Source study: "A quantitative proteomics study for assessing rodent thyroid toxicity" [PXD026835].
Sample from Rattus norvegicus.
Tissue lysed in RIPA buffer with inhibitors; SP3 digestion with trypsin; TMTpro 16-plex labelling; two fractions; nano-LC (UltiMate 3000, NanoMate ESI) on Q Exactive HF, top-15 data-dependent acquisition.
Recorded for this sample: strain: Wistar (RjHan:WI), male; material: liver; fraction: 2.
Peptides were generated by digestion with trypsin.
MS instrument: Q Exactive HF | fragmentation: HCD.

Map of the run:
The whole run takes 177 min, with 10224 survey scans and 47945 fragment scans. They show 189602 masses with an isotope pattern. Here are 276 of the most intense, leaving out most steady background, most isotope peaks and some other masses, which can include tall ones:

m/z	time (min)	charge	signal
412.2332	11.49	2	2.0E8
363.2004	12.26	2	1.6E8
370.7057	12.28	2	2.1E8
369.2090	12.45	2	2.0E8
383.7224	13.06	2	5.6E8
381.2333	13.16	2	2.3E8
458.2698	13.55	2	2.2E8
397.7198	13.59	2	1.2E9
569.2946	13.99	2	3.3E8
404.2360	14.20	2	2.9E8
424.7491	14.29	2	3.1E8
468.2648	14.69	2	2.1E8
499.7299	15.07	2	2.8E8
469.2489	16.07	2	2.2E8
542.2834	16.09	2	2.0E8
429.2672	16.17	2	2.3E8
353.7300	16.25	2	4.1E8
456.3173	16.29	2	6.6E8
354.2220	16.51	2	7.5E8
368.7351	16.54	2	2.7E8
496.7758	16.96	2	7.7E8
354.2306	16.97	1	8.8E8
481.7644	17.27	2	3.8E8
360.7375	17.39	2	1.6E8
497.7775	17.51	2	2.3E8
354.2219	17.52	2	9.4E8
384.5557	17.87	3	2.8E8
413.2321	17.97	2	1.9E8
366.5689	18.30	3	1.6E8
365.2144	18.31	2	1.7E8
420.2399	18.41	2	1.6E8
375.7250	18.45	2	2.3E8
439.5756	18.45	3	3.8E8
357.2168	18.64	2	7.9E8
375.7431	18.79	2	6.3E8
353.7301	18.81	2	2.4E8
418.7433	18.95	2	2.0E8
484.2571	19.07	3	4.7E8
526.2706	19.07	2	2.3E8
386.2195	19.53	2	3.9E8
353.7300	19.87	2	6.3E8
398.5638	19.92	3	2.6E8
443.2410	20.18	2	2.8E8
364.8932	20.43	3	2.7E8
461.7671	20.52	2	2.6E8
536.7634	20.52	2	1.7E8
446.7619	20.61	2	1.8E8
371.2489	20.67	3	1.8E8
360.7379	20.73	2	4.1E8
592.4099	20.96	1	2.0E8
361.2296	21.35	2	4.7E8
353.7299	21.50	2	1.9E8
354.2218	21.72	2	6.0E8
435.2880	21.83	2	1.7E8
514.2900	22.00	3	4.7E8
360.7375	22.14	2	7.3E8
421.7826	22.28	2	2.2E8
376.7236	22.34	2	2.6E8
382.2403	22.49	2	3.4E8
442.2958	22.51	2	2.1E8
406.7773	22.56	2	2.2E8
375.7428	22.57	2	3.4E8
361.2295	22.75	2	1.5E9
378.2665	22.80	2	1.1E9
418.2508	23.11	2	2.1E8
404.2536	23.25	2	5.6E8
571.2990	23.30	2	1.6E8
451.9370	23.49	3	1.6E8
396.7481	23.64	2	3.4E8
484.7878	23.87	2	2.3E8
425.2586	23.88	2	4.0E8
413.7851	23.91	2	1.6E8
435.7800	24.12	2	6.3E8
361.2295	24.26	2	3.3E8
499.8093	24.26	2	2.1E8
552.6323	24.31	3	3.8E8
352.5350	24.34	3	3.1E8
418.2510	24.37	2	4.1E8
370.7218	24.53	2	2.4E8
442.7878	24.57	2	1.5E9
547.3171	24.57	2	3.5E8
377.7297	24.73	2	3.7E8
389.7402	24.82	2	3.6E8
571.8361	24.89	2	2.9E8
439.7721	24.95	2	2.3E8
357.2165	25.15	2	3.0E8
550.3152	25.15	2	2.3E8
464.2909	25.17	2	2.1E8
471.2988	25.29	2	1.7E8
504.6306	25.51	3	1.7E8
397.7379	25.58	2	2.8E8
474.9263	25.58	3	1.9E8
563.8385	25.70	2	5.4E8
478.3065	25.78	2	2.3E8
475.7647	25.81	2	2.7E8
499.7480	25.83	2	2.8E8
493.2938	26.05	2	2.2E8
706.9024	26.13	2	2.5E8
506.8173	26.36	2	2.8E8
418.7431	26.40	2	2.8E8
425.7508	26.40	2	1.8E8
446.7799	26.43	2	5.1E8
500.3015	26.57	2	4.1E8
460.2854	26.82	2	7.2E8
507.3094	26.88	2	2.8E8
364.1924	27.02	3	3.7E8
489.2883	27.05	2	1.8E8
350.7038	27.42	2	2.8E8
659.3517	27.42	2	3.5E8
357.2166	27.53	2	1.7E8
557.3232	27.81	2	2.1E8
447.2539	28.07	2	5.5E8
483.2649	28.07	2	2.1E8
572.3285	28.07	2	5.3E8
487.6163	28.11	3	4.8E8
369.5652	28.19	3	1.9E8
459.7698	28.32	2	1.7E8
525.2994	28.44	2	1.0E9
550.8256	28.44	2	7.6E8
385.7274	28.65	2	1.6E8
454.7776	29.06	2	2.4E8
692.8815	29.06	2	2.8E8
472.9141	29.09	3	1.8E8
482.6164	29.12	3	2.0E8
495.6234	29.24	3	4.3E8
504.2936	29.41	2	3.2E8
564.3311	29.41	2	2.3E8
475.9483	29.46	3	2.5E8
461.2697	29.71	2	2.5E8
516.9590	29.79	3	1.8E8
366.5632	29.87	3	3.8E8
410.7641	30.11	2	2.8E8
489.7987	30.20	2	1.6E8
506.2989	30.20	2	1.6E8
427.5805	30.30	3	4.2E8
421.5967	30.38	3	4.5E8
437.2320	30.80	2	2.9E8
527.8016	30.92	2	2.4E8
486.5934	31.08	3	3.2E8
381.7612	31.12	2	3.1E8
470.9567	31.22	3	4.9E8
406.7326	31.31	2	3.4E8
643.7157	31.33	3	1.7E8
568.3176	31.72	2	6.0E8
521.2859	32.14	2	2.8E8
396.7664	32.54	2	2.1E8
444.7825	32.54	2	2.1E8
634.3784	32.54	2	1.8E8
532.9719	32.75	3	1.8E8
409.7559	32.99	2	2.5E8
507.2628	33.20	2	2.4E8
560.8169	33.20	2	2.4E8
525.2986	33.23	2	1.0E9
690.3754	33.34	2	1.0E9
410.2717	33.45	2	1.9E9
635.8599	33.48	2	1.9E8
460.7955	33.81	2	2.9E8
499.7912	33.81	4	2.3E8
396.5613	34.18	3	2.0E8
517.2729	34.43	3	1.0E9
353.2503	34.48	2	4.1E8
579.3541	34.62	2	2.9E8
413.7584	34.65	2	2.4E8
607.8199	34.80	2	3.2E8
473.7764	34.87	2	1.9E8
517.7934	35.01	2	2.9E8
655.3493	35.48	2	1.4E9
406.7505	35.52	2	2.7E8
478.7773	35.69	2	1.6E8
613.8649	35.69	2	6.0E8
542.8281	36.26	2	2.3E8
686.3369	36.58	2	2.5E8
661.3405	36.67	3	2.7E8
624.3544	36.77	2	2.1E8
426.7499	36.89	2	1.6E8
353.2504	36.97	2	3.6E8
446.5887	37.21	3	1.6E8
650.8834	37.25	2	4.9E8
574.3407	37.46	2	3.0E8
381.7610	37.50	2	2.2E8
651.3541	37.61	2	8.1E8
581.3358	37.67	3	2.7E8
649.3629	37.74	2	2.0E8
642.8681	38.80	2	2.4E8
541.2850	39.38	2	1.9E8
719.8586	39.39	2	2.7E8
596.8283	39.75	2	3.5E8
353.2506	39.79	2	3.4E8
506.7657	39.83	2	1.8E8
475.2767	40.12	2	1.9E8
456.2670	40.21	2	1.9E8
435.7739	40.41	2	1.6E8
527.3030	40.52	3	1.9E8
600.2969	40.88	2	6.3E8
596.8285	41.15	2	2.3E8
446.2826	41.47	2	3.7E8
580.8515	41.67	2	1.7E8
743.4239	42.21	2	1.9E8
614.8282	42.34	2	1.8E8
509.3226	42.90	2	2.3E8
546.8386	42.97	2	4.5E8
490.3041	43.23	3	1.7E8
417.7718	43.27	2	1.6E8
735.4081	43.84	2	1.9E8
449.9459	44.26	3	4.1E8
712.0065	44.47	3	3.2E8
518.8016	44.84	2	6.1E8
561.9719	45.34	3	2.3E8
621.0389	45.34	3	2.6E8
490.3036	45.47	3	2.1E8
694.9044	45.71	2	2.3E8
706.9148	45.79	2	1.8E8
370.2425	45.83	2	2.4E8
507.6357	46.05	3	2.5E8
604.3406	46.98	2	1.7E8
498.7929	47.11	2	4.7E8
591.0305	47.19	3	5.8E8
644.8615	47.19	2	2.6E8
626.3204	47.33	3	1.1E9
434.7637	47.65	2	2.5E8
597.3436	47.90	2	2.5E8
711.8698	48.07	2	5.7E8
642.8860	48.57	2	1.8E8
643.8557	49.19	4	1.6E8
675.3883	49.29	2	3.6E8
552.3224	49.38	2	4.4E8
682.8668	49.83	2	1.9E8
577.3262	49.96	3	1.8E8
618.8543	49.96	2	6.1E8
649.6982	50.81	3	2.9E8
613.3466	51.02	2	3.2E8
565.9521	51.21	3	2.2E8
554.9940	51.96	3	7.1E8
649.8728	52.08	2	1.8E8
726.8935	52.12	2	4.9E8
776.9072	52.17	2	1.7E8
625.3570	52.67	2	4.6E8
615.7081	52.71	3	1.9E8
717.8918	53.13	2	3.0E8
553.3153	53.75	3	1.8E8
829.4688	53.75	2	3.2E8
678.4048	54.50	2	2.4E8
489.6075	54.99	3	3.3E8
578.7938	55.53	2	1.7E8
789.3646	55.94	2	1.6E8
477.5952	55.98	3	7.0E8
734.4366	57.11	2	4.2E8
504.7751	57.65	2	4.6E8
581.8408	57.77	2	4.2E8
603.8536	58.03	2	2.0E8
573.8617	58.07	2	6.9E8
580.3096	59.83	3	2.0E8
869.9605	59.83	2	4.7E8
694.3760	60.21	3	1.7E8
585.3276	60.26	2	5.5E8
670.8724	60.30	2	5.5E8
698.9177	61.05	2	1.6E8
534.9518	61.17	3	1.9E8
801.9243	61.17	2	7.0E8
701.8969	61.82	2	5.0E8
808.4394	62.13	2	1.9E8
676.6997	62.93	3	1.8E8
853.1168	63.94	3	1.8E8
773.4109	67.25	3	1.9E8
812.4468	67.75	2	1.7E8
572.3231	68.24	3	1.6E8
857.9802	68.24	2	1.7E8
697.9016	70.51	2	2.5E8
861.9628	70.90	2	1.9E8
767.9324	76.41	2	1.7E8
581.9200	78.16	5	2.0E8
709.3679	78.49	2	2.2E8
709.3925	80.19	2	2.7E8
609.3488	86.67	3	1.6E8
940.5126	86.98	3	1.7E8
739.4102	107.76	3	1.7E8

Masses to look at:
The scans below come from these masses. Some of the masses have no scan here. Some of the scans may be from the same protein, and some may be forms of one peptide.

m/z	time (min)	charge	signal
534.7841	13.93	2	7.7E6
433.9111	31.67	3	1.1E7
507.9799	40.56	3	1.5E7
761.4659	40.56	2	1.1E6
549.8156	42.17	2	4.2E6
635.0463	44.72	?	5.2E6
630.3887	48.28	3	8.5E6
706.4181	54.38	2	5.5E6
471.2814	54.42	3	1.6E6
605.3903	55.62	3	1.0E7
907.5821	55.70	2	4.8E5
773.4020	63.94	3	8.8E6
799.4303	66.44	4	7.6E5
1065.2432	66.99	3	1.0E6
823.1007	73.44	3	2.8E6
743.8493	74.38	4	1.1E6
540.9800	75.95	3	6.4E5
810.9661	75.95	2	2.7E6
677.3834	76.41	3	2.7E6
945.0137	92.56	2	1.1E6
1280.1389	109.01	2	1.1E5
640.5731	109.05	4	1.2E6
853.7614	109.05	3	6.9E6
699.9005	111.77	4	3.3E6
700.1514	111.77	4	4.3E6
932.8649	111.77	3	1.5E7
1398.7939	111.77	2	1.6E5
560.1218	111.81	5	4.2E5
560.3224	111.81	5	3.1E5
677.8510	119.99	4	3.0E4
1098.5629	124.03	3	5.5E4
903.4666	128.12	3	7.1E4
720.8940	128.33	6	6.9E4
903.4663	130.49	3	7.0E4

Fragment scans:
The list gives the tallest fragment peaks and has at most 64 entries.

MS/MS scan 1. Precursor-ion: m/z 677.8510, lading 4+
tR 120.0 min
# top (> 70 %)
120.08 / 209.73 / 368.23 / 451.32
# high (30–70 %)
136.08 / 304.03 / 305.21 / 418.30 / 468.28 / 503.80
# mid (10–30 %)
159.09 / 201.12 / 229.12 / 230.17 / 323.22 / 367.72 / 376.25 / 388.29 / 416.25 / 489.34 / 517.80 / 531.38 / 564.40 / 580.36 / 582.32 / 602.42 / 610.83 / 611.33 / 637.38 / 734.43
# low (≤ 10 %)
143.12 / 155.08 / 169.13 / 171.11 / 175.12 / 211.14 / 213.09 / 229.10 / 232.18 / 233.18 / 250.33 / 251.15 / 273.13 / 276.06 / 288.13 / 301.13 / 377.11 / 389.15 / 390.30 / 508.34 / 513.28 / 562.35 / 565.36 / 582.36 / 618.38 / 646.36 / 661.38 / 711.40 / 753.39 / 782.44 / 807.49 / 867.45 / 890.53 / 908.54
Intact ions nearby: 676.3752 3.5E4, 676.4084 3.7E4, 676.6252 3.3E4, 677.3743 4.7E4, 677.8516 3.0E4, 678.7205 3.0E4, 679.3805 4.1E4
Sequences that fit:
1) [TMTpro]-LLFETVDIC[Carbamidomethyl]DTWEAMEK[TMTpro]: high
Source protein: 3-alpha-hydroxysteroid dehydrogenase (Akr1c9, P23457)
Fragment matches:
451.32  y1
580.36  y2
711.40  y3
782.44  y4
418.30  b1
531.38  b2
807.49  b4
908.54  b5
562.35  y2-H2O
890.53  b5-H2O
390.30  a1
377.11  internal C[Carbamidomethyl]DT
389.15  internal DIC[Carbamidomethyl]
120.08  F immonium
159.09  W immonium
305.21  cleaved tag

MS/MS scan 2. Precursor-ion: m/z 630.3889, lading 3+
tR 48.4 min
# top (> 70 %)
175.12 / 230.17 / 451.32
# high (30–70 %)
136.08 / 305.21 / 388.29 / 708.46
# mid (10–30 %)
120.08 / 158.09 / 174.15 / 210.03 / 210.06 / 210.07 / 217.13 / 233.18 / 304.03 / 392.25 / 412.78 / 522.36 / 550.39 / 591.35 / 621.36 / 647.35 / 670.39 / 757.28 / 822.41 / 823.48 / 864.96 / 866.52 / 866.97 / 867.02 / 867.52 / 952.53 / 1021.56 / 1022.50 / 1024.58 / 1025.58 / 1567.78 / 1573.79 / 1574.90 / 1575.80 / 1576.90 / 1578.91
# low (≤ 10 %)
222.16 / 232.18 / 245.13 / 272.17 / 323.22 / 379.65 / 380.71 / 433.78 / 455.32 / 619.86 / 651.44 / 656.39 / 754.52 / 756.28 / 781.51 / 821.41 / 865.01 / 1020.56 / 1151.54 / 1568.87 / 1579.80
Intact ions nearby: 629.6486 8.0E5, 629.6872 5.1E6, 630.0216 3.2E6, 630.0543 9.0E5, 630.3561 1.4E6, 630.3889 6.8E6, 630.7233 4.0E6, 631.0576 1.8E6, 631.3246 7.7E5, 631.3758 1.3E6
Sequences that fit:
1) [TMTpro]-SK[TMTpro]IEDGTVK[TMTpro]: high
Source protein: 3-alpha-hydroxysteroid dehydrogenase (Akr1c9, P23457) (or a close relative)
Fragment matches:
451.32  y1
550.39  y2
651.44  y3
708.46  y4
823.48  y5
952.53  y6
392.25  b1
412.78  b2++
591.35  b5++
619.86  b6++
670.39  b7++
305.21  cleaved tag

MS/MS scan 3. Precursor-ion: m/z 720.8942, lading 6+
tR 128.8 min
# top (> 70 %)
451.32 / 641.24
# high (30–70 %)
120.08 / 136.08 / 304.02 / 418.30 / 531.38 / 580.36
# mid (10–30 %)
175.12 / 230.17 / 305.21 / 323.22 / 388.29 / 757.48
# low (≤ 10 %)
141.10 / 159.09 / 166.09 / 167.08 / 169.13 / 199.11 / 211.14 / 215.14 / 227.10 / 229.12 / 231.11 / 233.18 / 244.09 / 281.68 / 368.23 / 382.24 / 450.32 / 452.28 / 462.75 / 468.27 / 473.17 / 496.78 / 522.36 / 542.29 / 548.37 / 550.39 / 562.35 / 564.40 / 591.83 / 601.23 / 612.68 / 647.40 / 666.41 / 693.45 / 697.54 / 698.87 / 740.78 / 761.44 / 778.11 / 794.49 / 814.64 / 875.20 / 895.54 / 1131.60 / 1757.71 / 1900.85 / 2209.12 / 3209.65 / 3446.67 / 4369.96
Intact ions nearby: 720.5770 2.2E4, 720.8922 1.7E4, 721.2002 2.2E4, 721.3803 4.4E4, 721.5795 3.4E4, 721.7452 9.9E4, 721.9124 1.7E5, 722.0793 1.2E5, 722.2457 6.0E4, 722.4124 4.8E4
Sequences that fit: not identified

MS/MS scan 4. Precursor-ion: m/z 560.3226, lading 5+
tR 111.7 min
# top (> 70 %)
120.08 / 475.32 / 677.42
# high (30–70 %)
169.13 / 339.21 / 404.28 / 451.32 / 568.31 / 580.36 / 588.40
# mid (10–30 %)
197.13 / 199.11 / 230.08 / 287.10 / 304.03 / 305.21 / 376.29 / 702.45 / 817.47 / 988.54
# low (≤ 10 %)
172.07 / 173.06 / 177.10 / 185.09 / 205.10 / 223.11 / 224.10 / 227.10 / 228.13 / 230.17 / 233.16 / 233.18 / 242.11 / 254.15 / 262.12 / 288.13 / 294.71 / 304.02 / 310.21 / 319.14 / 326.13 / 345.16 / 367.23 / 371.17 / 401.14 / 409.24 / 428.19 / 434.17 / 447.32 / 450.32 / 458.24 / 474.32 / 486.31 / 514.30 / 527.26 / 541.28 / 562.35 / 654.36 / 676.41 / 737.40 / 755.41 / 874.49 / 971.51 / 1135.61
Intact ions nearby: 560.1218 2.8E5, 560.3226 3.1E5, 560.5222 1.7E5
Sequences that fit:
1) [TMTpro]-VALNDGNFIPVLGFGTTVPEK[TMTpro] selected as M+1: high
Source protein: 3-alpha-hydroxysteroid dehydrogenase (Akr1c9, P23457)
Fragment matches:
451.32  y1
580.36  y2
677.42  y3
339.21  y3++
404.28  b1
475.32  b2
588.40  b3
702.45  b4
817.47  b5
874.49  b6
988.54  b7
1135.61  b8
562.35  y2-H2O
971.51  b7-NH3
376.29  a1
447.32  a2
169.13  internal PV-CO
172.07  internal GN
173.06  internal DG
177.10  internal GF-CO
197.13  internal PV
199.11  internal PE-CO
205.10  internal GF
227.10  internal PE
228.13  internal LN
230.08  internal ND
262.12  internal NF
287.10  internal NDG
310.21  internal IPV
319.14  internal GNF
367.23  internal PVLG
401.14  internal NDGN
434.17  internal DGNF
514.30  internal PVLGF
120.08  F immonium
305.21  cleaved tag

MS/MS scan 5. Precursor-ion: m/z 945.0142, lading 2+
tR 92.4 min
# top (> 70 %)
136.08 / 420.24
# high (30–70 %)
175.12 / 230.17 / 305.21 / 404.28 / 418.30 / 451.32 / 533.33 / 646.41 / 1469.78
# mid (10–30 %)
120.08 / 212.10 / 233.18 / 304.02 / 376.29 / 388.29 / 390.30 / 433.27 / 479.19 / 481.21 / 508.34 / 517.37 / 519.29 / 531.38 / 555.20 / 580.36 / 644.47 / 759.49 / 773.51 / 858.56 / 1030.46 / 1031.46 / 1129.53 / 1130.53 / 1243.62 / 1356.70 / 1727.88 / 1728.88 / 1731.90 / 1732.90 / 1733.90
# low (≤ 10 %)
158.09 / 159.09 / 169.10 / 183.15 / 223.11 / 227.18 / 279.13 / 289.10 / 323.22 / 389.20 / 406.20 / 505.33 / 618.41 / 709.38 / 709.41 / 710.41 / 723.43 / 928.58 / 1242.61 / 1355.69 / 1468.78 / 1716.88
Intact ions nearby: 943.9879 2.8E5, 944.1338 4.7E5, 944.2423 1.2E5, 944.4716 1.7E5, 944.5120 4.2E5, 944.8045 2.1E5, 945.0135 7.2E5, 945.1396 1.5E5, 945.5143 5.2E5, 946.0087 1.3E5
Sequences that fit:
1) [TMTpro]-DIILVSYC[Carbamidomethyl]TLGSSR selected as M+1: high
Source protein: 3-alpha-hydroxysteroid dehydrogenase (Akr1c9, P23457)
Fragment matches:
175.12  y1
406.20  y4
519.29  y5
1030.46  y9
1129.53  y10
1242.61  y11
1355.69  y12
1468.78  y13
420.24  b1
533.33  b2
646.41  b3
759.49  b4
858.56  b5
158.09  y1-NH3
505.33  a2
618.41  a3
136.08  Y immonium
305.21  cleaved tag
1031.46  y9 M+1
1130.53  y10 M+1
1243.62  y11 M+1
1356.70  y12 M+1
1469.78  y13 M+1

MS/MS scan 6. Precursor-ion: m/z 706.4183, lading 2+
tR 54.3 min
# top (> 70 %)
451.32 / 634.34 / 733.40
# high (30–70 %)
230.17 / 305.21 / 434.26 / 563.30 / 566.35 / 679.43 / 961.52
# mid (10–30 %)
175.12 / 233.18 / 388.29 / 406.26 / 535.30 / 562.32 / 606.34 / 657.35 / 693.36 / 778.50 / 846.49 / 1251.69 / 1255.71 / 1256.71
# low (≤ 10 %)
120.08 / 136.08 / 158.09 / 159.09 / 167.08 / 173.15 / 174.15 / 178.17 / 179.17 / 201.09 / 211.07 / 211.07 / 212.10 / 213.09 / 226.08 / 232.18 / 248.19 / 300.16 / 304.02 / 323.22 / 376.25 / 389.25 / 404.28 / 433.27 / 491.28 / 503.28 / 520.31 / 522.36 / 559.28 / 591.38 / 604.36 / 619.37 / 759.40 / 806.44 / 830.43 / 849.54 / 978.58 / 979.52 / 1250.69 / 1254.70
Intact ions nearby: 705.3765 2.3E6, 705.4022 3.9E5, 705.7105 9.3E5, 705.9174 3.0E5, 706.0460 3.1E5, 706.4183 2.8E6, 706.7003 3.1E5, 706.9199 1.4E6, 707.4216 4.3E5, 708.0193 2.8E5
Sequences that fit:
1) [TMTpro]-EEAVIDK[TMTpro]: high
Source protein: All-trans-retinol 13,14-reductase (Retsat, Q8VHE9)
Fragment matches:
451.32  y1
566.35  y2
679.43  y3
778.50  y4
849.54  y5
978.58  y6
434.26  b1
563.30  b2
634.34  b3
733.40  b4
846.49  b5
961.52  b6
406.26  a1
535.30  a2
606.34  a3
201.09  internal EA
300.16  internal EAV
305.21  cleaved tag

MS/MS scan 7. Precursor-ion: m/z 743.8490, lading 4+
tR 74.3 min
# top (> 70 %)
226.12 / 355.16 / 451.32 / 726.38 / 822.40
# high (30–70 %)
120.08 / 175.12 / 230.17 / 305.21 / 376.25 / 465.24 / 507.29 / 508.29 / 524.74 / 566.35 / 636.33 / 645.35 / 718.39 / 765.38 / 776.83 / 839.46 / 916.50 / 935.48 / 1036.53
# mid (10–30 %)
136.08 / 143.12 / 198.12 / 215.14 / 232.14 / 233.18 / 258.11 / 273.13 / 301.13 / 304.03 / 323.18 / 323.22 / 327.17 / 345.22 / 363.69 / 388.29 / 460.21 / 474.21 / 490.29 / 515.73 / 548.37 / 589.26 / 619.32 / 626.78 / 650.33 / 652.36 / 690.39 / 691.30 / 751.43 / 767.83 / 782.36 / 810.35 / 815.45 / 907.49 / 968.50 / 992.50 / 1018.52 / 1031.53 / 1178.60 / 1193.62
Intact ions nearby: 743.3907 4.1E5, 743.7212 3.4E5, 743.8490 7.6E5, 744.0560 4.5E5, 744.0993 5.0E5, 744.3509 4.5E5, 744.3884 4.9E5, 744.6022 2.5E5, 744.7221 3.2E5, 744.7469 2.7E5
Sequences that fit:
1) [TMTpro]-AGGC[Carbamidomethyl]C[Carbamidomethyl]HTFGENGLEFDTGIHYIGR: high
Source protein: All-trans-retinol 13,14-reductase (Retsat, Q8VHE9)
Fragment matches:
175.12  y1
232.14  y2
345.22  y3
508.29  y4
645.35  y5
323.18  y5++
815.45  y7
916.50  y8
1031.53  y9
1178.60  y10
376.25  b1
490.29  b3
650.33  b4
810.35  b5
474.21  b6++
524.74  b7++
626.78  b9++
691.30  b10++
776.83  b12++
515.73  b7-H2O++
589.26  b8-H2O++
767.83  b12-H2O++
782.36  a5
120.08  F immonium
136.08  Y immonium
305.21  cleaved tag
Probably mixed in: [TMTpro]-AMEEGLTPQEIC[Carbamidomethyl]DK[TMTpro] (3+), giving y1 451.32, b2 507.29, y2 566.35, b3 636.33, y3 726.38, b4 765.38, b5 822.40, y4 839.46, b6 935.48, y5 968.50, b7 1036.53, y7 1193.62

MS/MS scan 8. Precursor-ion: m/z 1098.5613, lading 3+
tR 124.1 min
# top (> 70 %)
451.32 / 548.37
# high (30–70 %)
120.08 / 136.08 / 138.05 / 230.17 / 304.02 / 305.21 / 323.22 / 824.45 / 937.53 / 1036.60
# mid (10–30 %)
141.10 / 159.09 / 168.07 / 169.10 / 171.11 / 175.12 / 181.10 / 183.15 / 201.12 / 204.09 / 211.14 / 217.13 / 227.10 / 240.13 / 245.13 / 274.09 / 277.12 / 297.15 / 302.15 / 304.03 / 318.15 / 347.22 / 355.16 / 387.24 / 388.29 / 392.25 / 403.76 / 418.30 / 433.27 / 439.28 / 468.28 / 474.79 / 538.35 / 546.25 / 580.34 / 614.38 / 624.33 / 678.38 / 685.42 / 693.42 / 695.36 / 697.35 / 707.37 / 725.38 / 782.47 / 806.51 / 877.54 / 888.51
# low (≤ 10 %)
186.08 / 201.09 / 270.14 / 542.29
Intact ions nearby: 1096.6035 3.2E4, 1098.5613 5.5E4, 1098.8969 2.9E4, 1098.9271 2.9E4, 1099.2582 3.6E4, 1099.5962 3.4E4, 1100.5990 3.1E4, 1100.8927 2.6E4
Sequences that fit:
1) [TMTpro]-STMTVLVPTAFEWFEEWQEEPK[TMTpro] selected as M+1: fairly high
Source protein: All-trans-retinol 13,14-reductase (Retsat, Q8VHE9)
Fragment matches:
451.32  y1
548.37  y2
392.25  b1
624.33  b3
725.38  b4
824.45  b5
937.53  b6
1036.60  b7
707.37  b4-H2O
270.14  internal PTA
546.25  internal PTAFE
120.08  F immonium
159.09  W immonium
305.21  cleaved tag

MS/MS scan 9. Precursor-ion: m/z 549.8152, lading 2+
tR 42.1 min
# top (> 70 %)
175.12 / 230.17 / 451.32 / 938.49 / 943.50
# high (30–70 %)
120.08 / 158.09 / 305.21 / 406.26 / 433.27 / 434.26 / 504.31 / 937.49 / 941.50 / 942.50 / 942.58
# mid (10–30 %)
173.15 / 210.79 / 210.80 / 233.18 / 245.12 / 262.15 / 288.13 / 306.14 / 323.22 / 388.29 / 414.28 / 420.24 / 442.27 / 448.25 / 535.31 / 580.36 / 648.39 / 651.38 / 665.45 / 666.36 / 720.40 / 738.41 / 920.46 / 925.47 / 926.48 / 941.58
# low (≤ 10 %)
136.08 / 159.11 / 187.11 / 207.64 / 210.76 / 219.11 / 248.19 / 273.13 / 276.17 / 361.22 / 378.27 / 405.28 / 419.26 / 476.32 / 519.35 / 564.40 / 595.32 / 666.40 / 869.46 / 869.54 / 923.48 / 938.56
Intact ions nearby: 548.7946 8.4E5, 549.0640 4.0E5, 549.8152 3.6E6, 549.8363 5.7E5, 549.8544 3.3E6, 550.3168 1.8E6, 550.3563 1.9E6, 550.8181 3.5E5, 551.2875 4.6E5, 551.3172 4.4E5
Sequences that fit:
1) [TMTpro]-QAFSVSR: high
Source protein: All-trans-retinol 13,14-reductase (Retsat, Q8VHE9)
Fragment matches:
175.12  y1
262.15  y2
361.22  y3
448.25  y4
595.32  y5
666.36  y6
433.27  b1
504.31  b2
651.38  b3
738.41  b4
158.09  y1-NH3
245.12  y2-NH3
720.40  b4-H2O
405.28  a1
476.32  a2
288.13  internal AFS-H2O
306.14  internal AFS
120.08  F immonium
305.21  cleaved tag

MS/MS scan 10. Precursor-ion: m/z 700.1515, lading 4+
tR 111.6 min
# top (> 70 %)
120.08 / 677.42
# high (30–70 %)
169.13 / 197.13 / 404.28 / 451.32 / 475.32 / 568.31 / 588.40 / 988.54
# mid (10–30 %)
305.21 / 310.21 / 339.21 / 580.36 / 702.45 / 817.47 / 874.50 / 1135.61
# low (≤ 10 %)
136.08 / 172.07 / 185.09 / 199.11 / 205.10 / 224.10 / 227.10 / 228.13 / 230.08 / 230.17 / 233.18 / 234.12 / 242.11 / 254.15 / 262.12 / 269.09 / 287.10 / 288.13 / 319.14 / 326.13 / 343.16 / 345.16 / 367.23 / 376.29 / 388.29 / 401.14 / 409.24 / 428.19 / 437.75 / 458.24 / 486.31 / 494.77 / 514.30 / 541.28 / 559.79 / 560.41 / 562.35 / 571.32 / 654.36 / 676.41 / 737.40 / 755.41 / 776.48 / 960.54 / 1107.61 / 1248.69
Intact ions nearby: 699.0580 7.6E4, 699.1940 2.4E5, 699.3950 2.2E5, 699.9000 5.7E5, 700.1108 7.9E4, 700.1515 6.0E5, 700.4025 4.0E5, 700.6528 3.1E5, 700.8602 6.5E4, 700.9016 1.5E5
Sequences that fit:
1) [TMTpro]-VALNDGNFIPVLGFGTTVPEK[TMTpro] selected as M+1: high
Source protein: 3-alpha-hydroxysteroid dehydrogenase (Akr1c9, P23457)
Fragment matches:
451.32  y1
580.36  y2
677.42  y3
339.21  y3++
776.48  y4
404.28  b1
475.32  b2
588.40  b3
702.45  b4
817.47  b5
874.50  b6
988.54  b7
1135.61  b8
1248.69  b9
562.35  y2-H2O
376.29  a1
560.41  a3
960.54  a7
1107.61  a8
169.13  internal PV-CO
172.07  internal GN
197.13  internal PV
199.11  internal PE-CO
205.10  internal GF
227.10  internal PE
228.13  internal LN
230.08  internal ND
234.12  internal NF-CO
262.12  internal NF
287.10  internal NDG
310.21  internal IPV
319.14  internal GNF
343.16  internal LND
367.23  internal PVLG
401.14  internal NDGN
514.30  internal PVLGF
571.32  internal PVLGFG
120.08  F immonium
305.21  cleaved tag

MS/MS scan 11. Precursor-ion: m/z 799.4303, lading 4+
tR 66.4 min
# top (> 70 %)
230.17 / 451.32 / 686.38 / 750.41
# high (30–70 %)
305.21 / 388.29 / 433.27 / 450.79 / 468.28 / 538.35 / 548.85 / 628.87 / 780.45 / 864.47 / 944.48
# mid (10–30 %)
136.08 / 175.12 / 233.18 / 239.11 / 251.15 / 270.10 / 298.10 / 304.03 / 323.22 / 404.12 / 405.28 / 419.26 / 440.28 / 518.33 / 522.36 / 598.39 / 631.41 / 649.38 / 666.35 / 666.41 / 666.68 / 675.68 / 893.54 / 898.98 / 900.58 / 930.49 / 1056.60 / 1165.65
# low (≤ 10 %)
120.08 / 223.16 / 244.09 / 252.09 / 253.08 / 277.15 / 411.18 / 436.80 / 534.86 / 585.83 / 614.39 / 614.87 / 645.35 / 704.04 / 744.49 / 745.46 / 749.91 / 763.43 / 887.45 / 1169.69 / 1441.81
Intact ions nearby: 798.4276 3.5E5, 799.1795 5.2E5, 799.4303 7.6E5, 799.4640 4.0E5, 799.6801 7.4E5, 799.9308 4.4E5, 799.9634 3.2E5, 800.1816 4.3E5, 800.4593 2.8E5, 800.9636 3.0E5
Sequences that fit:
1) [TMTpro]-YK[TMTpro]PVC[Carbamidomethyl]N[Deamidated]QVEC[Carbamidomethyl]HLYLNQSK[TMTpro] selected as M+1: fairly high
Source protein: 3-alpha-hydroxysteroid dehydrogenase (Akr1c9, P23457)
Fragment matches:
451.32  y1
538.35  y2
666.41  y3
780.45  y4
893.54  y5
1056.60  y6
1169.69  y7
468.28  b1
900.58  b2
450.79  b2++
548.85  b4++
628.87  b5++
686.38  b6++
750.41  b7++
864.47  b9++
944.48  b10++
675.68  b11+++
649.38  y3-NH3
763.43  y4-NH3
440.28  a1
223.16  internal HL-CO
244.09  internal N[Deamidated]Q
251.15  internal HL
270.10  internal C[Carbamidomethyl]H-CO
277.15  internal LY
298.10  internal C[Carbamidomethyl]H
404.12  internal C[Carbamidomethyl]N[Deamidated]Q
411.18  internal C[Carbamidomethyl]HL
136.08  Y immonium
305.21  cleaved tag

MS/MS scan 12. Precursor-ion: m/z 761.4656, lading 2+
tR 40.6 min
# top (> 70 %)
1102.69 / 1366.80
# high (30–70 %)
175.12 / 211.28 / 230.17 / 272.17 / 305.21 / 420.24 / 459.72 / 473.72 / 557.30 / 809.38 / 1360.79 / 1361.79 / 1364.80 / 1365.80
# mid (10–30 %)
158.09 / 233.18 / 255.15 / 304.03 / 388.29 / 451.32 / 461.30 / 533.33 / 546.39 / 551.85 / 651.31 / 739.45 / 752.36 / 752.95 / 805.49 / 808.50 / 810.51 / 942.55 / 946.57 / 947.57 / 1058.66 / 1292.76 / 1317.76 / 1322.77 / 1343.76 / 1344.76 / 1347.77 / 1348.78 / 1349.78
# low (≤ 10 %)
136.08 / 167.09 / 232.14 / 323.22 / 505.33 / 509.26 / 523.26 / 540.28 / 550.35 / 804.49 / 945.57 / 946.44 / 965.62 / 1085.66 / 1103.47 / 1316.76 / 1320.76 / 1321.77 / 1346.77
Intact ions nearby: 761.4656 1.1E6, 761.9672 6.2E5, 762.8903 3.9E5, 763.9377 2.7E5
Sequences that fit:
1) [TMTpro]-DLK[TMTpro]PSTPR: high
Source protein: Nucleophosmin (Npm1, P13084)
Fragment matches:
175.12  y1
272.17  y2
557.30  y5
1102.69  y7
551.85  y7++
420.24  b1
533.33  b2
965.62  b3
158.09  y1-NH3
255.15  y2-NH3
540.28  y5-NH3
1085.66  y7-NH3
505.33  a2
752.95  prec-NH3++
305.21  cleaved tag

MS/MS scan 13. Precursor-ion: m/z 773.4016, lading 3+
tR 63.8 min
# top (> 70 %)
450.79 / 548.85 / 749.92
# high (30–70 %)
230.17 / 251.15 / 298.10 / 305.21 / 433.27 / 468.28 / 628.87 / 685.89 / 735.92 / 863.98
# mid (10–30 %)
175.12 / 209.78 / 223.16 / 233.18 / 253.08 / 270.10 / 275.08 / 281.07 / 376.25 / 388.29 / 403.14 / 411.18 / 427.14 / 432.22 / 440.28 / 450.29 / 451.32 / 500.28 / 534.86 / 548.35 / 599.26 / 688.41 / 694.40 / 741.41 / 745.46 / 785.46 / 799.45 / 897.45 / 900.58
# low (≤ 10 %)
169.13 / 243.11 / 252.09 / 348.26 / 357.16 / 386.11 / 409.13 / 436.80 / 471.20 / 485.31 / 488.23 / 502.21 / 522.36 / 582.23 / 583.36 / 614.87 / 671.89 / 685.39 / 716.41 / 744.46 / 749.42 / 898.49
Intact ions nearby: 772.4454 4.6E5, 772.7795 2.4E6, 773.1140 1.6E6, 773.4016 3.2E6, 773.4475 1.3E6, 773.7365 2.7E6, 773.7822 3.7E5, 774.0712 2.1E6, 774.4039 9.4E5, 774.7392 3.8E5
Sequences that fit:
1) [TMTpro]-YK[TMTpro]PVC[Carbamidomethyl]NQVEC[Carbamidomethyl]HLY: high
Source protein: 3-alpha-hydroxysteroid dehydrogenase (Akr1c9, P23457) (or a close relative)
Fragment matches:
432.22  y3
468.28  b1
900.58  b2
450.79  b2++
548.85  b4++
628.87  b5++
685.89  b6++
749.92  b7++
799.45  b8++
863.98  b9++
440.28  a1
357.16  internal PVC[Carbamidomethyl]
403.14  internal C[Carbamidomethyl]NQ
409.13  internal EC[Carbamidomethyl]H-H2O
411.18  internal C[Carbamidomethyl]HL
427.14  internal EC[Carbamidomethyl]H
471.20  internal PVC[Carbamidomethyl]N
502.21  internal VC[Carbamidomethyl]NQ
599.26  internal PVC[Carbamidomethyl]NQ
305.21  cleaved tag

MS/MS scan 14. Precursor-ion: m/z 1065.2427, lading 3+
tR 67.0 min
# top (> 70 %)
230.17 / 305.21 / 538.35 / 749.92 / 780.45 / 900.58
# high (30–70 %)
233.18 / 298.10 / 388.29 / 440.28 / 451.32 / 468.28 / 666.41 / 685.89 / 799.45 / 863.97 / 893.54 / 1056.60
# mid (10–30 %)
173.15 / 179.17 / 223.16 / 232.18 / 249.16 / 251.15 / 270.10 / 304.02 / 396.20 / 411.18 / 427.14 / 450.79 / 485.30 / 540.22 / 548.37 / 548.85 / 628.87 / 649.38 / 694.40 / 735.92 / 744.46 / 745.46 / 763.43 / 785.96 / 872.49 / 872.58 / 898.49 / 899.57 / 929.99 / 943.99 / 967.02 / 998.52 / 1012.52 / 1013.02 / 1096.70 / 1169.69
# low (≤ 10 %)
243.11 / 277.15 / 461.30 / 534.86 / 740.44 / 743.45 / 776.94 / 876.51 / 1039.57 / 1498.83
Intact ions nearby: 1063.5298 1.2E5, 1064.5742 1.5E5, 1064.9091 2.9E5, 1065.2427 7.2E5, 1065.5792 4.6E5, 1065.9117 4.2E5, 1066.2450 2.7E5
Sequences that fit:
1) [TMTpro]-YK[TMTpro]PVC[Carbamidomethyl]NQVEC[Carbamidomethyl]HLYLNQSK[TMTpro] selected as M+1: high
Source protein: 3-alpha-hydroxysteroid dehydrogenase (Akr1c9, P23457)
Fragment matches:
451.32  y1
538.35  y2
666.41  y3
780.45  y4
893.54  y5
1056.60  y6
1169.69  y7
468.28  b1
900.58  b2
450.79  b2++
1096.70  b4
548.85  b4++
628.87  b5++
685.89  b6++
1498.83  b7
749.92  b7++
799.45  b8++
863.97  b9++
943.99  b10++
1012.52  b11++
649.38  y3-NH3
763.43  y4-NH3
876.51  y5-NH3
1039.57  y6-NH3
440.28  a1
872.58  a2
223.16  internal HL-CO
243.11  internal NQ
249.16  internal LY-CO
251.15  internal HL
270.10  internal C[Carbamidomethyl]H-CO
277.15  internal LY
298.10  internal C[Carbamidomethyl]H
411.18  internal C[Carbamidomethyl]HL
427.14  internal EC[Carbamidomethyl]H
540.22  internal EC[Carbamidomethyl]HL
305.21  cleaved tag
1013.02  b11++ M+1

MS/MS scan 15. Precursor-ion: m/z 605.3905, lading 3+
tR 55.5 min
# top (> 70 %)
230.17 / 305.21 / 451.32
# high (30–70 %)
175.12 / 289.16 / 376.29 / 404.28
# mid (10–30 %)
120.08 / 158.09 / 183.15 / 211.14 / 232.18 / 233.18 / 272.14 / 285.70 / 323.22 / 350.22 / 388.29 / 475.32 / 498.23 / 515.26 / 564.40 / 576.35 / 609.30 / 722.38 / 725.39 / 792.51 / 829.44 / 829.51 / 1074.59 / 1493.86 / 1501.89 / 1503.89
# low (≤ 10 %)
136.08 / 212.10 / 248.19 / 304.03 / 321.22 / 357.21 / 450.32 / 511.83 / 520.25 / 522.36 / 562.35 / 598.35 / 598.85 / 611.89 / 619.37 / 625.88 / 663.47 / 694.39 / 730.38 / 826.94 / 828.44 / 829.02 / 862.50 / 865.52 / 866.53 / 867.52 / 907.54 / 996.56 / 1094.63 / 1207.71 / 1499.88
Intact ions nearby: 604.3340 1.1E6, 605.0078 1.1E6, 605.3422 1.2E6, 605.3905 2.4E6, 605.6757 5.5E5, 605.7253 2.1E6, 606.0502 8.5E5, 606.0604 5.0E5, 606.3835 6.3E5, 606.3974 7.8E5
Sequences that fit:
1) [TMTpro]-VAK[TMTpro]DEVIK[TMTpro]: high
Source protein: 3-alpha-hydroxysteroid dehydrogenase (Akr1c9, P23457)
Fragment matches:
451.32  y1
564.40  y2
663.47  y3
792.51  y4
907.54  y5
404.28  b1
475.32  b2
511.83  b4++
576.35  b5++
625.88  b6++
376.29  a1
619.37  internal AK[TMTpro]D
305.21  cleaved tag

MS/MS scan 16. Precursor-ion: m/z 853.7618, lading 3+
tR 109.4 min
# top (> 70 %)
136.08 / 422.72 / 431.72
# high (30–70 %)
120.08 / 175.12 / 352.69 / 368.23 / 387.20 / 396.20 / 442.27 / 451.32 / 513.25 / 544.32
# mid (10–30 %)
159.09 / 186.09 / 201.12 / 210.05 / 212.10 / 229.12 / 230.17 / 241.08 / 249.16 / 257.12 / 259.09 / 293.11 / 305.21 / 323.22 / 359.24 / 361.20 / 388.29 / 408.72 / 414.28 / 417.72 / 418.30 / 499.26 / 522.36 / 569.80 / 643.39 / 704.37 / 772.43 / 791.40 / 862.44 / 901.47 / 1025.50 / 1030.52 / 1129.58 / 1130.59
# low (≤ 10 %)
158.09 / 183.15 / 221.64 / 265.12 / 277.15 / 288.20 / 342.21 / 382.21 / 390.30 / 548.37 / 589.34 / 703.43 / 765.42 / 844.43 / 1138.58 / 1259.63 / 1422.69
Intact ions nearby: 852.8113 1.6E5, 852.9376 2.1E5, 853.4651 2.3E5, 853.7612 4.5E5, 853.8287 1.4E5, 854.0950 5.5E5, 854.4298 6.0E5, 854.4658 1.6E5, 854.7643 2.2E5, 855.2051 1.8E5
Sequences that fit:
1) [TMTpro]-HFDSAYLYEVEEEVGQAIR: high
Source protein: 3-alpha-hydroxysteroid dehydrogenase (Akr1c9, P23457)
Fragment matches:
175.12  y1
288.20  y2
359.24  y3
544.32  y5
643.39  y6
772.43  y7
901.47  y8
1030.52  y9
1129.58  y10
442.27  b1
221.64  b1++
589.34  b2
704.37  b3
352.69  b3++
791.40  b4
396.20  b4++
862.44  b5
431.72  b5++
1025.50  b6
513.25  b6++
1138.58  b7
569.80  b7++
158.09  y1-NH3
342.21  y3-NH3
387.20  b4-H2O++
844.43  b5-H2O
422.72  b5-H2O++
414.28  a1
186.09  internal GQ
201.12  internal EV-CO
229.12  internal EV
241.08  internal EE-H2O
249.16  internal YL-CO
257.12  internal GQA
259.09  internal EE
265.12  internal YE-CO
277.15  internal YL
293.11  internal YE
120.08  F immonium
136.08  Y immonium
305.21  cleaved tag
1130.59  y10 M+1

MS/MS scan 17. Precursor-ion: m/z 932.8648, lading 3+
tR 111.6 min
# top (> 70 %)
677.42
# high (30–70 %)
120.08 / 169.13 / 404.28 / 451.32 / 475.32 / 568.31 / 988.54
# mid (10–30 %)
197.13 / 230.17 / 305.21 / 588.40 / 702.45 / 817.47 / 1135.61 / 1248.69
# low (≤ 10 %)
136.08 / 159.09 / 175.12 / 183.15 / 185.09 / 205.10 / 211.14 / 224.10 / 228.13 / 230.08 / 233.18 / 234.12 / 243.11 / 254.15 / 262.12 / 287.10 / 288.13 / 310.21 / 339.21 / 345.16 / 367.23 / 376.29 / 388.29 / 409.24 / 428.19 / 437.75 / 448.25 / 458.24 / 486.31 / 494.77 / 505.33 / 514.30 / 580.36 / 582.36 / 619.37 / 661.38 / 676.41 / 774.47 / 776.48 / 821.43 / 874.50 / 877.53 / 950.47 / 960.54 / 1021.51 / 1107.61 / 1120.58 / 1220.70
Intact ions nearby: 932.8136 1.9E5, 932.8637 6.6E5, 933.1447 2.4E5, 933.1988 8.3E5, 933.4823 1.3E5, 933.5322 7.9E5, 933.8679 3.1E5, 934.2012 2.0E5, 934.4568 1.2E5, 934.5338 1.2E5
Sequences that fit:
1) [TMTpro]-VALNDGNFIPVLGFGTTVPEK[TMTpro]: high
Source protein: 3-alpha-hydroxysteroid dehydrogenase (Akr1c9, P23457)
Fragment matches:
451.32  y1
580.36  y2
677.42  y3
339.21  y3++
776.48  y4
877.53  y5
404.28  b1
475.32  b2
588.40  b3
702.45  b4
817.47  b5
874.50  b6
988.54  b7
1135.61  b8
1248.69  b9
376.29  a1
960.54  a7
1107.61  a8
1220.70  a9
169.13  internal PV-CO
183.15  internal IP-CO
197.13  internal PV
205.10  internal GF
211.14  internal IP
228.13  internal LN
230.08  internal ND
234.12  internal NF-CO
262.12  internal NF
287.10  internal NDG
310.21  internal IPV
367.23  internal PVLG
514.30  internal PVLGF
120.08  F immonium
305.21  cleaved tag

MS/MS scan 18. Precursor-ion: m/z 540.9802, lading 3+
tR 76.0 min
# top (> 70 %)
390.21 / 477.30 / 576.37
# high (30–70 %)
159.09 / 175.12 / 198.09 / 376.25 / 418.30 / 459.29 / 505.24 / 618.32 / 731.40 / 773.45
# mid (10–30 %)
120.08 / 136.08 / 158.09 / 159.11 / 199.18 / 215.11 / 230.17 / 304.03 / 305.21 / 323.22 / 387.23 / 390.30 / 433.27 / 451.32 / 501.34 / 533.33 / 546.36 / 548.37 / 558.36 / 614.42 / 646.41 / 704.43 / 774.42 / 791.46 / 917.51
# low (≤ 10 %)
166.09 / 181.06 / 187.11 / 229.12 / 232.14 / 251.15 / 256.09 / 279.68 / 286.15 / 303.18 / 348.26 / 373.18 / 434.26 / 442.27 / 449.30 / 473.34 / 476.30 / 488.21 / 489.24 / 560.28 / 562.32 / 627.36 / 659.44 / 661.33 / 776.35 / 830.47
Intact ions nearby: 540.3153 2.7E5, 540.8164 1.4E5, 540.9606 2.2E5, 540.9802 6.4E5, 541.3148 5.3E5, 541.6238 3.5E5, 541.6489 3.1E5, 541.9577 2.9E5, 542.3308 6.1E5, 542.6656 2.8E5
Sequences that fit:
1) [TMTpro]-ATVQSVLLDSAGR: high
Source protein: All-trans-retinol 13,14-reductase (Retsat, Q8VHE9)
Fragment matches:
175.12  y1
232.14  y2
303.18  y3
390.21  y4
505.24  y5
618.32  y6
731.40  y7
830.47  y8
917.51  y9
376.25  b1
477.30  b2
576.37  b3
704.43  b4
791.46  b5
158.09  y1-NH3
215.11  y2-NH3
286.15  y3-NH3
373.18  y4-NH3
488.21  y5-NH3
459.29  b2-H2O
558.36  b3-H2O
773.45  b5-H2O
348.26  a1
449.30  a2
548.37  a3
159.11  internal SV-CO
187.11  internal SV
229.12  internal LD
305.21  cleaved tag
Probably mixed in: [TMTpro]-LQIWDTAGQER (3+), giving y4 489.24, b2 546.36, y5 560.28, b3 659.44, y6 661.33, y7 776.35

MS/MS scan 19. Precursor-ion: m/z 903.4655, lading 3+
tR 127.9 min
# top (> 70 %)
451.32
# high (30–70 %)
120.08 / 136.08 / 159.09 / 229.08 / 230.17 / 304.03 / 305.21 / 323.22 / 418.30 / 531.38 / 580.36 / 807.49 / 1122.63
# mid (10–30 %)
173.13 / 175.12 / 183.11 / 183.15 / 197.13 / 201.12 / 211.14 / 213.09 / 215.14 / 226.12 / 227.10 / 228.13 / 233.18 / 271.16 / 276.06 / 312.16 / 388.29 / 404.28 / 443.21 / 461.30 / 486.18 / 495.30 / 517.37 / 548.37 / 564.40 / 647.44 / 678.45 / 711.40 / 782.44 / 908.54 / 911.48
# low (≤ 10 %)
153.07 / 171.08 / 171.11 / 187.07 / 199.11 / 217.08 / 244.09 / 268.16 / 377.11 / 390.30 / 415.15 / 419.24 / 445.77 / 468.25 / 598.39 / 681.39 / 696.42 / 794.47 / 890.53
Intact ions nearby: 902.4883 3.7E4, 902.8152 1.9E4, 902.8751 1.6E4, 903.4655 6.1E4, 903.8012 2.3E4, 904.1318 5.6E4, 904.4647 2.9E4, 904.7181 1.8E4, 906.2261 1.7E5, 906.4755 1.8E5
Same neutral mass as scan 1, at another charge, but 8 min later. The peaks in common include that scan's b1, b2, b4, b5, y1, y2, y3 and y4.
Sequences that fit:
1) [TMTpro]-LLFETVDIC[Carbamidomethyl]DTWEAMEK[TMTpro]: high
Source protein: 3-alpha-hydroxysteroid dehydrogenase (Akr1c9, P23457)
Fragment matches:
451.32  y1
580.36  y2
711.40  y3
782.44  y4
911.48  y5
418.30  b1
531.38  b2
678.45  b3
807.49  b4
908.54  b5
1122.63  b7
890.53  b5-H2O
390.30  a1
377.11  internal C[Carbamidomethyl]DT
120.08  F immonium
159.09  W immonium
305.21  cleaved tag

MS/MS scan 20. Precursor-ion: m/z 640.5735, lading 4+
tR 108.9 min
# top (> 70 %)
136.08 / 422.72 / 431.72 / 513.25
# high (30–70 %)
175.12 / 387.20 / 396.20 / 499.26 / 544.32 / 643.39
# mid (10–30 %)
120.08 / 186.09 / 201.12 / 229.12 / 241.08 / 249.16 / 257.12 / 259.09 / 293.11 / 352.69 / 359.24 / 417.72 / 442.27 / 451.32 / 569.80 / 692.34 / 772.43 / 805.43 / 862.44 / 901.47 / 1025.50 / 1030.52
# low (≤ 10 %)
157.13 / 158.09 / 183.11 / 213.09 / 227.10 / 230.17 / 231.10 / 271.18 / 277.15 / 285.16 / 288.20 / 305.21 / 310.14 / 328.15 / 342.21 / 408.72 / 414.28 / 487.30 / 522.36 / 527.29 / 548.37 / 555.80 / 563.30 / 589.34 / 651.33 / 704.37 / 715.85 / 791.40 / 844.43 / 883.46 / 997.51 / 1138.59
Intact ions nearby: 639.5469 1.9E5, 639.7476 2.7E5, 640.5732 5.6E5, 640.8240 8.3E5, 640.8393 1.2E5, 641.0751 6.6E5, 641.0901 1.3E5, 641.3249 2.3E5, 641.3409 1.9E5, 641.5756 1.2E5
Same neutral mass as scan 16, at another charge. Shared peaks include scan 16's y1, y2, y3, y5, y6, y7, y8 and y9.
Sequences that fit:
1) [TMTpro]-HFDSAYLYEVEEEVGQAIR: high
Source protein: 3-alpha-hydroxysteroid dehydrogenase (Akr1c9, P23457)
Fragment matches:
175.12  y1
288.20  y2
359.24  y3
487.30  y4
544.32  y5
643.39  y6
772.43  y7
901.47  y8
1030.52  y9
442.27  b1
589.34  b2
704.37  b3
352.69  b3++
791.40  b4
396.20  b4++
862.44  b5
431.72  b5++
1025.50  b6
513.25  b6++
1138.59  b7
569.80  b7++
651.33  b8++
715.85  b9++
158.09  y1-NH3
271.18  y2-NH3
342.21  y3-NH3
527.29  y5-NH3
883.46  y8-H2O
387.20  b4-H2O++
844.43  b5-H2O
422.72  b5-H2O++
414.28  a1
997.51  a6
186.09  internal GQ
201.12  internal EV-CO
229.12  internal EV
231.10  internal EE-CO
241.08  internal EE-H2O
249.16  internal YL-CO
257.12  internal GQA
259.09  internal EE
277.15  internal YL
285.16  internal VGQ
293.11  internal YE
120.08  F immonium
136.08  Y immonium
305.21  cleaved tag

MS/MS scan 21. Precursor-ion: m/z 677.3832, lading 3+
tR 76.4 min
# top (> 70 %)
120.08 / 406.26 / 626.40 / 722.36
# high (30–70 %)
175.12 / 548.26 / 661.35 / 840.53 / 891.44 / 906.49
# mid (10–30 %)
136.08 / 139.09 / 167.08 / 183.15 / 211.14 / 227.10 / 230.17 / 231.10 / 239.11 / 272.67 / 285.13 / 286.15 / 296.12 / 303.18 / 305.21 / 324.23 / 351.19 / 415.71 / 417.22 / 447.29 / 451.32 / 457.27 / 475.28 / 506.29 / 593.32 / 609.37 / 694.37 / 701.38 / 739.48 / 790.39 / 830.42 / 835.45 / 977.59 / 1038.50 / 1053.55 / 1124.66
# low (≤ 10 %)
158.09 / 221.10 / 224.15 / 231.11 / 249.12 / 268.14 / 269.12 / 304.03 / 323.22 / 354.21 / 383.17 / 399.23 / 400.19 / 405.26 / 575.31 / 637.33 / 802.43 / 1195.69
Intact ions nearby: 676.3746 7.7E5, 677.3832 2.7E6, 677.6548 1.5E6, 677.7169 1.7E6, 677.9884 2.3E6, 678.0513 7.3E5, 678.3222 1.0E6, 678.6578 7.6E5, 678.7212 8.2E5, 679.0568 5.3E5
Sequences that fit:
1) [TMTpro]-GGSSEIAFHTIPLIQR: high
Source protein: a variant or close relative of All-trans-retinol 13,14-reductase (Retsat, Q8VHE9)
Fragment matches:
175.12  y1
303.18  y2
626.40  y5
739.48  y6
840.53  y7
977.59  y8
1124.66  y9
1195.69  y10
506.29  b3
593.32  b4
722.36  b5
835.45  b6
906.49  b7
1053.55  b8
158.09  y1-NH3
286.15  y2-NH3
399.23  y3-NH3
609.37  y5-NH3
575.31  b4-H2O
637.33  b10-H2O++
694.37  a5
183.15  internal IP-CO
211.14  internal IP
221.10  internal HT-H2O
239.11  internal HT
285.13  internal FH
324.23  internal IPL
120.08  F immonium
305.21  cleaved tag

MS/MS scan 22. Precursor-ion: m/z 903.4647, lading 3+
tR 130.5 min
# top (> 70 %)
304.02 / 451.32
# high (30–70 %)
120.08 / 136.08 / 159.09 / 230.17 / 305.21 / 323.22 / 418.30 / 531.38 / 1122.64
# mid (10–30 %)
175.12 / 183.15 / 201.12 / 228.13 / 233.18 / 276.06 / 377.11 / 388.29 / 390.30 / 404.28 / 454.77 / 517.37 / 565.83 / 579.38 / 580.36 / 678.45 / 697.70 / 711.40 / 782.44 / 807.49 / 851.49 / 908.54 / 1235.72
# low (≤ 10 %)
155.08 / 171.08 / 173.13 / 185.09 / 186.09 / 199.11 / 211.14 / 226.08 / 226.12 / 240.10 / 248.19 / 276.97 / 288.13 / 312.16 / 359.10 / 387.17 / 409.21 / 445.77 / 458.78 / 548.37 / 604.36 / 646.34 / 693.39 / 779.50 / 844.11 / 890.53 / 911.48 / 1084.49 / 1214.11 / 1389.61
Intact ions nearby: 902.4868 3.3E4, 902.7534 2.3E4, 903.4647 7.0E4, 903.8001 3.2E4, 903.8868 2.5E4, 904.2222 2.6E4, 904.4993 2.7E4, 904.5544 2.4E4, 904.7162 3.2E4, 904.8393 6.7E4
Same precursor as scan 19, but 3 min later. Shared peaks include that scan's b4, b5, b7, y1, y2, y3, y4 and y5.
Sequences that fit:
1) [TMTpro]-LLFETVDIC[Carbamidomethyl]DTWEAMEK[TMTpro]: high
Source protein: 3-alpha-hydroxysteroid dehydrogenase (Akr1c9, P23457)
Fragment matches:
451.32  y1
580.36  y2
711.40  y3
782.44  y4
911.48  y5
418.30  b1
531.38  b2
678.45  b3
807.49  b4
908.54  b5
1122.64  b7
1235.72  b8
693.39  y3-H2O
890.53  b5-H2O
390.30  a1
779.50  a4
173.13  internal TV-CO
201.12  internal TV
276.06  internal C[Carbamidomethyl]D
288.13  internal TW
359.10  internal C[Carbamidomethyl]DT-H2O
377.11  internal C[Carbamidomethyl]DT
387.17  internal WEA
120.08  F immonium
159.09  W immonium
305.21  cleaved tag

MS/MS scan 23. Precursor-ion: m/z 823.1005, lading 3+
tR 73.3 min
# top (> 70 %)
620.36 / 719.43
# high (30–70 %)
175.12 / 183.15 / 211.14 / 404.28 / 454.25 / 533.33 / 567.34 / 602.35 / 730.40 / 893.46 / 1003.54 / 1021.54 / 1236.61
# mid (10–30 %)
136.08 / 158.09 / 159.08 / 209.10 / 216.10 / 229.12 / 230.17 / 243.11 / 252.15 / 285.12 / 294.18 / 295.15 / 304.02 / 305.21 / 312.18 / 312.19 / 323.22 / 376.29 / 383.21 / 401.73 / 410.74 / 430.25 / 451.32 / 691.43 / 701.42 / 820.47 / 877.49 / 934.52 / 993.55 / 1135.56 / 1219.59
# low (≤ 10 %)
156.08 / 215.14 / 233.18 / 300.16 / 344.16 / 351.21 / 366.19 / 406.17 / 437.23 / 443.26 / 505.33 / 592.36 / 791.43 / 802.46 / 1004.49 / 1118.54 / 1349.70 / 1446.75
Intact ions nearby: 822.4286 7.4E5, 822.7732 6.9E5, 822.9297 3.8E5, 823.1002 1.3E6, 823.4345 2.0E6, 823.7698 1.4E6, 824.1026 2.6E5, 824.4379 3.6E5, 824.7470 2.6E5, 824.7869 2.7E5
Sequences that fit:
1) [TMTpro]-VESVTGGSPLTNQYYLAAHR: high
Source protein: All-trans-retinol 13,14-reductase (Retsat, Q8VHE9)
Fragment matches:
175.12  y1
312.18  y2
383.21  y3
454.25  y4
567.34  y5
730.40  y6
893.46  y7
1135.56  y9
1236.61  y10
1349.70  y11
404.28  b1
533.33  b2
620.36  b3
719.43  b4
820.47  b5
877.49  b6
934.52  b7
1021.54  b8
158.09  y1-NH3
295.15  y2-NH3
366.19  y3-NH3
437.23  y4-NH3
1004.49  y8-NH3
1118.54  y9-NH3
1219.59  y10-NH3
602.35  b3-H2O
701.42  b4-H2O
802.46  b5-H2O
1003.54  b8-H2O
376.29  a1
505.33  a2
592.36  a3
691.43  a4
993.55  a8
159.08  internal TG
183.15  internal PL-CO
209.10  internal AH
211.14  internal PL
215.14  internal LT
216.10  internal TN
243.11  internal NQ
294.18  internal PLT-H2O
312.19  internal PLT
344.16  internal TNQ
406.17  internal NQY
136.08  Y immonium
305.21  cleaved tag

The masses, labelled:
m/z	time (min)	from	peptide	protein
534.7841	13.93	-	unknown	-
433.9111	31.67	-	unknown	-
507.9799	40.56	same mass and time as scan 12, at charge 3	[TMTpro]-DLK[TMTpro]PSTPR	Npm1
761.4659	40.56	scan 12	[TMTpro]-DLK[TMTpro]PSTPR	Npm1
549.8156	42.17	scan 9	[TMTpro]-QAFSVSR	Retsat
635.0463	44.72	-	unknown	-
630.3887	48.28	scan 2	[TMTpro]-SK[TMTpro]IEDGTVK[TMTpro]	Akr1c9 (or a close relative)
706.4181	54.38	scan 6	[TMTpro]-EEAVIDK[TMTpro]	Retsat
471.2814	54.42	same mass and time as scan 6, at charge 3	[TMTpro]-EEAVIDK[TMTpro]	Retsat
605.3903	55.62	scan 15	[TMTpro]-VAK[TMTpro]DEVIK[TMTpro]	Akr1c9
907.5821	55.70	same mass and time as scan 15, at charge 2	[TMTpro]-VAK[TMTpro]DEVIK[TMTpro]	Akr1c9
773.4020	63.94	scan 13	[TMTpro]-YK[TMTpro]PVC[Carbamidomethyl]NQVEC[Carbamidomethyl]HLY	Akr1c9 (or a close relative)
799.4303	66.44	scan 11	[TMTpro]-YK[TMTpro]PVC[Carbamidomethyl]N[Deamidated]QVEC[Carbamidomethyl]HLYLNQSK[TMTpro] selected as M+1	Akr1c9
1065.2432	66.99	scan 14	[TMTpro]-YK[TMTpro]PVC[Carbamidomethyl]NQVEC[Carbamidomethyl]HLYLNQSK[TMTpro] selected as M+1	Akr1c9
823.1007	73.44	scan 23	[TMTpro]-VESVTGGSPLTNQYYLAAHR	Retsat
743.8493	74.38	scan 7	[TMTpro]-AGGC[Carbamidomethyl]C[Carbamidomethyl]HTFGENGLEFDTGIHYIGR	Retsat
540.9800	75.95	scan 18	[TMTpro]-ATVQSVLLDSAGR	Retsat
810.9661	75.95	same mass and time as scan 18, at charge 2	[TMTpro]-ATVQSVLLDSAGR	Retsat
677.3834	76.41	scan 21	[TMTpro]-GGSSEIAFHTIPLIQR	a variant or close relative of Retsat
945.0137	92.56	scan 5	[TMTpro]-DIILVSYC[Carbamidomethyl]TLGSSR selected as M+1	Akr1c9
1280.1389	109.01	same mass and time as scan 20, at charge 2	[TMTpro]-HFDSAYLYEVEEEVGQAIR	Akr1c9
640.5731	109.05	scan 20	[TMTpro]-HFDSAYLYEVEEEVGQAIR	Akr1c9
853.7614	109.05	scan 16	[TMTpro]-HFDSAYLYEVEEEVGQAIR	Akr1c9
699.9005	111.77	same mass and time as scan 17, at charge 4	[TMTpro]-VALNDGNFIPVLGFGTTVPEK[TMTpro]	Akr1c9
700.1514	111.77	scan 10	[TMTpro]-VALNDGNFIPVLGFGTTVPEK[TMTpro] selected as M+1	Akr1c9
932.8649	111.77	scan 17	[TMTpro]-VALNDGNFIPVLGFGTTVPEK[TMTpro]	Akr1c9
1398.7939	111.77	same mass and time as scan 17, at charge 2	[TMTpro]-VALNDGNFIPVLGFGTTVPEK[TMTpro]	Akr1c9
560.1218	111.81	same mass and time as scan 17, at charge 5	[TMTpro]-VALNDGNFIPVLGFGTTVPEK[TMTpro]	Akr1c9
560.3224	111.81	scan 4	[TMTpro]-VALNDGNFIPVLGFGTTVPEK[TMTpro] selected as M+1	Akr1c9
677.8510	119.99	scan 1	[TMTpro]-LLFETVDIC[Carbamidomethyl]DTWEAMEK[TMTpro]	Akr1c9
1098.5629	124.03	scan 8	[TMTpro]-STMTVLVPTAFEWFEEWQEEPK[TMTpro] selected as M+1	Retsat
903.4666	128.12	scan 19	[TMTpro]-LLFETVDIC[Carbamidomethyl]DTWEAMEK[TMTpro]	Akr1c9
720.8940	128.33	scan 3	unknown	-
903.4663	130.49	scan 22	[TMTpro]-LLFETVDIC[Carbamidomethyl]DTWEAMEK[TMTpro]	Akr1c9

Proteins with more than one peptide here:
- Scans 1, 2, 4, 5, 10, 11, 13, 14, 15, 16, 17, 19, 20 and 22: 8 peptides of 3-alpha-hydroxysteroid dehydrogenase (Akr1c9, P23457). These scans cover residues 8-36, 48-75, 137-153, 184-201 and 210-223 of its 322 residues. 2 of the peptides could also come from a close relative.
- Scans 6, 7, 8, 9, 18, 21 and 23: 7 peptides of All-trans-retinol 13,14-reductase (Retsat, Q8VHE9) or of its close relatives.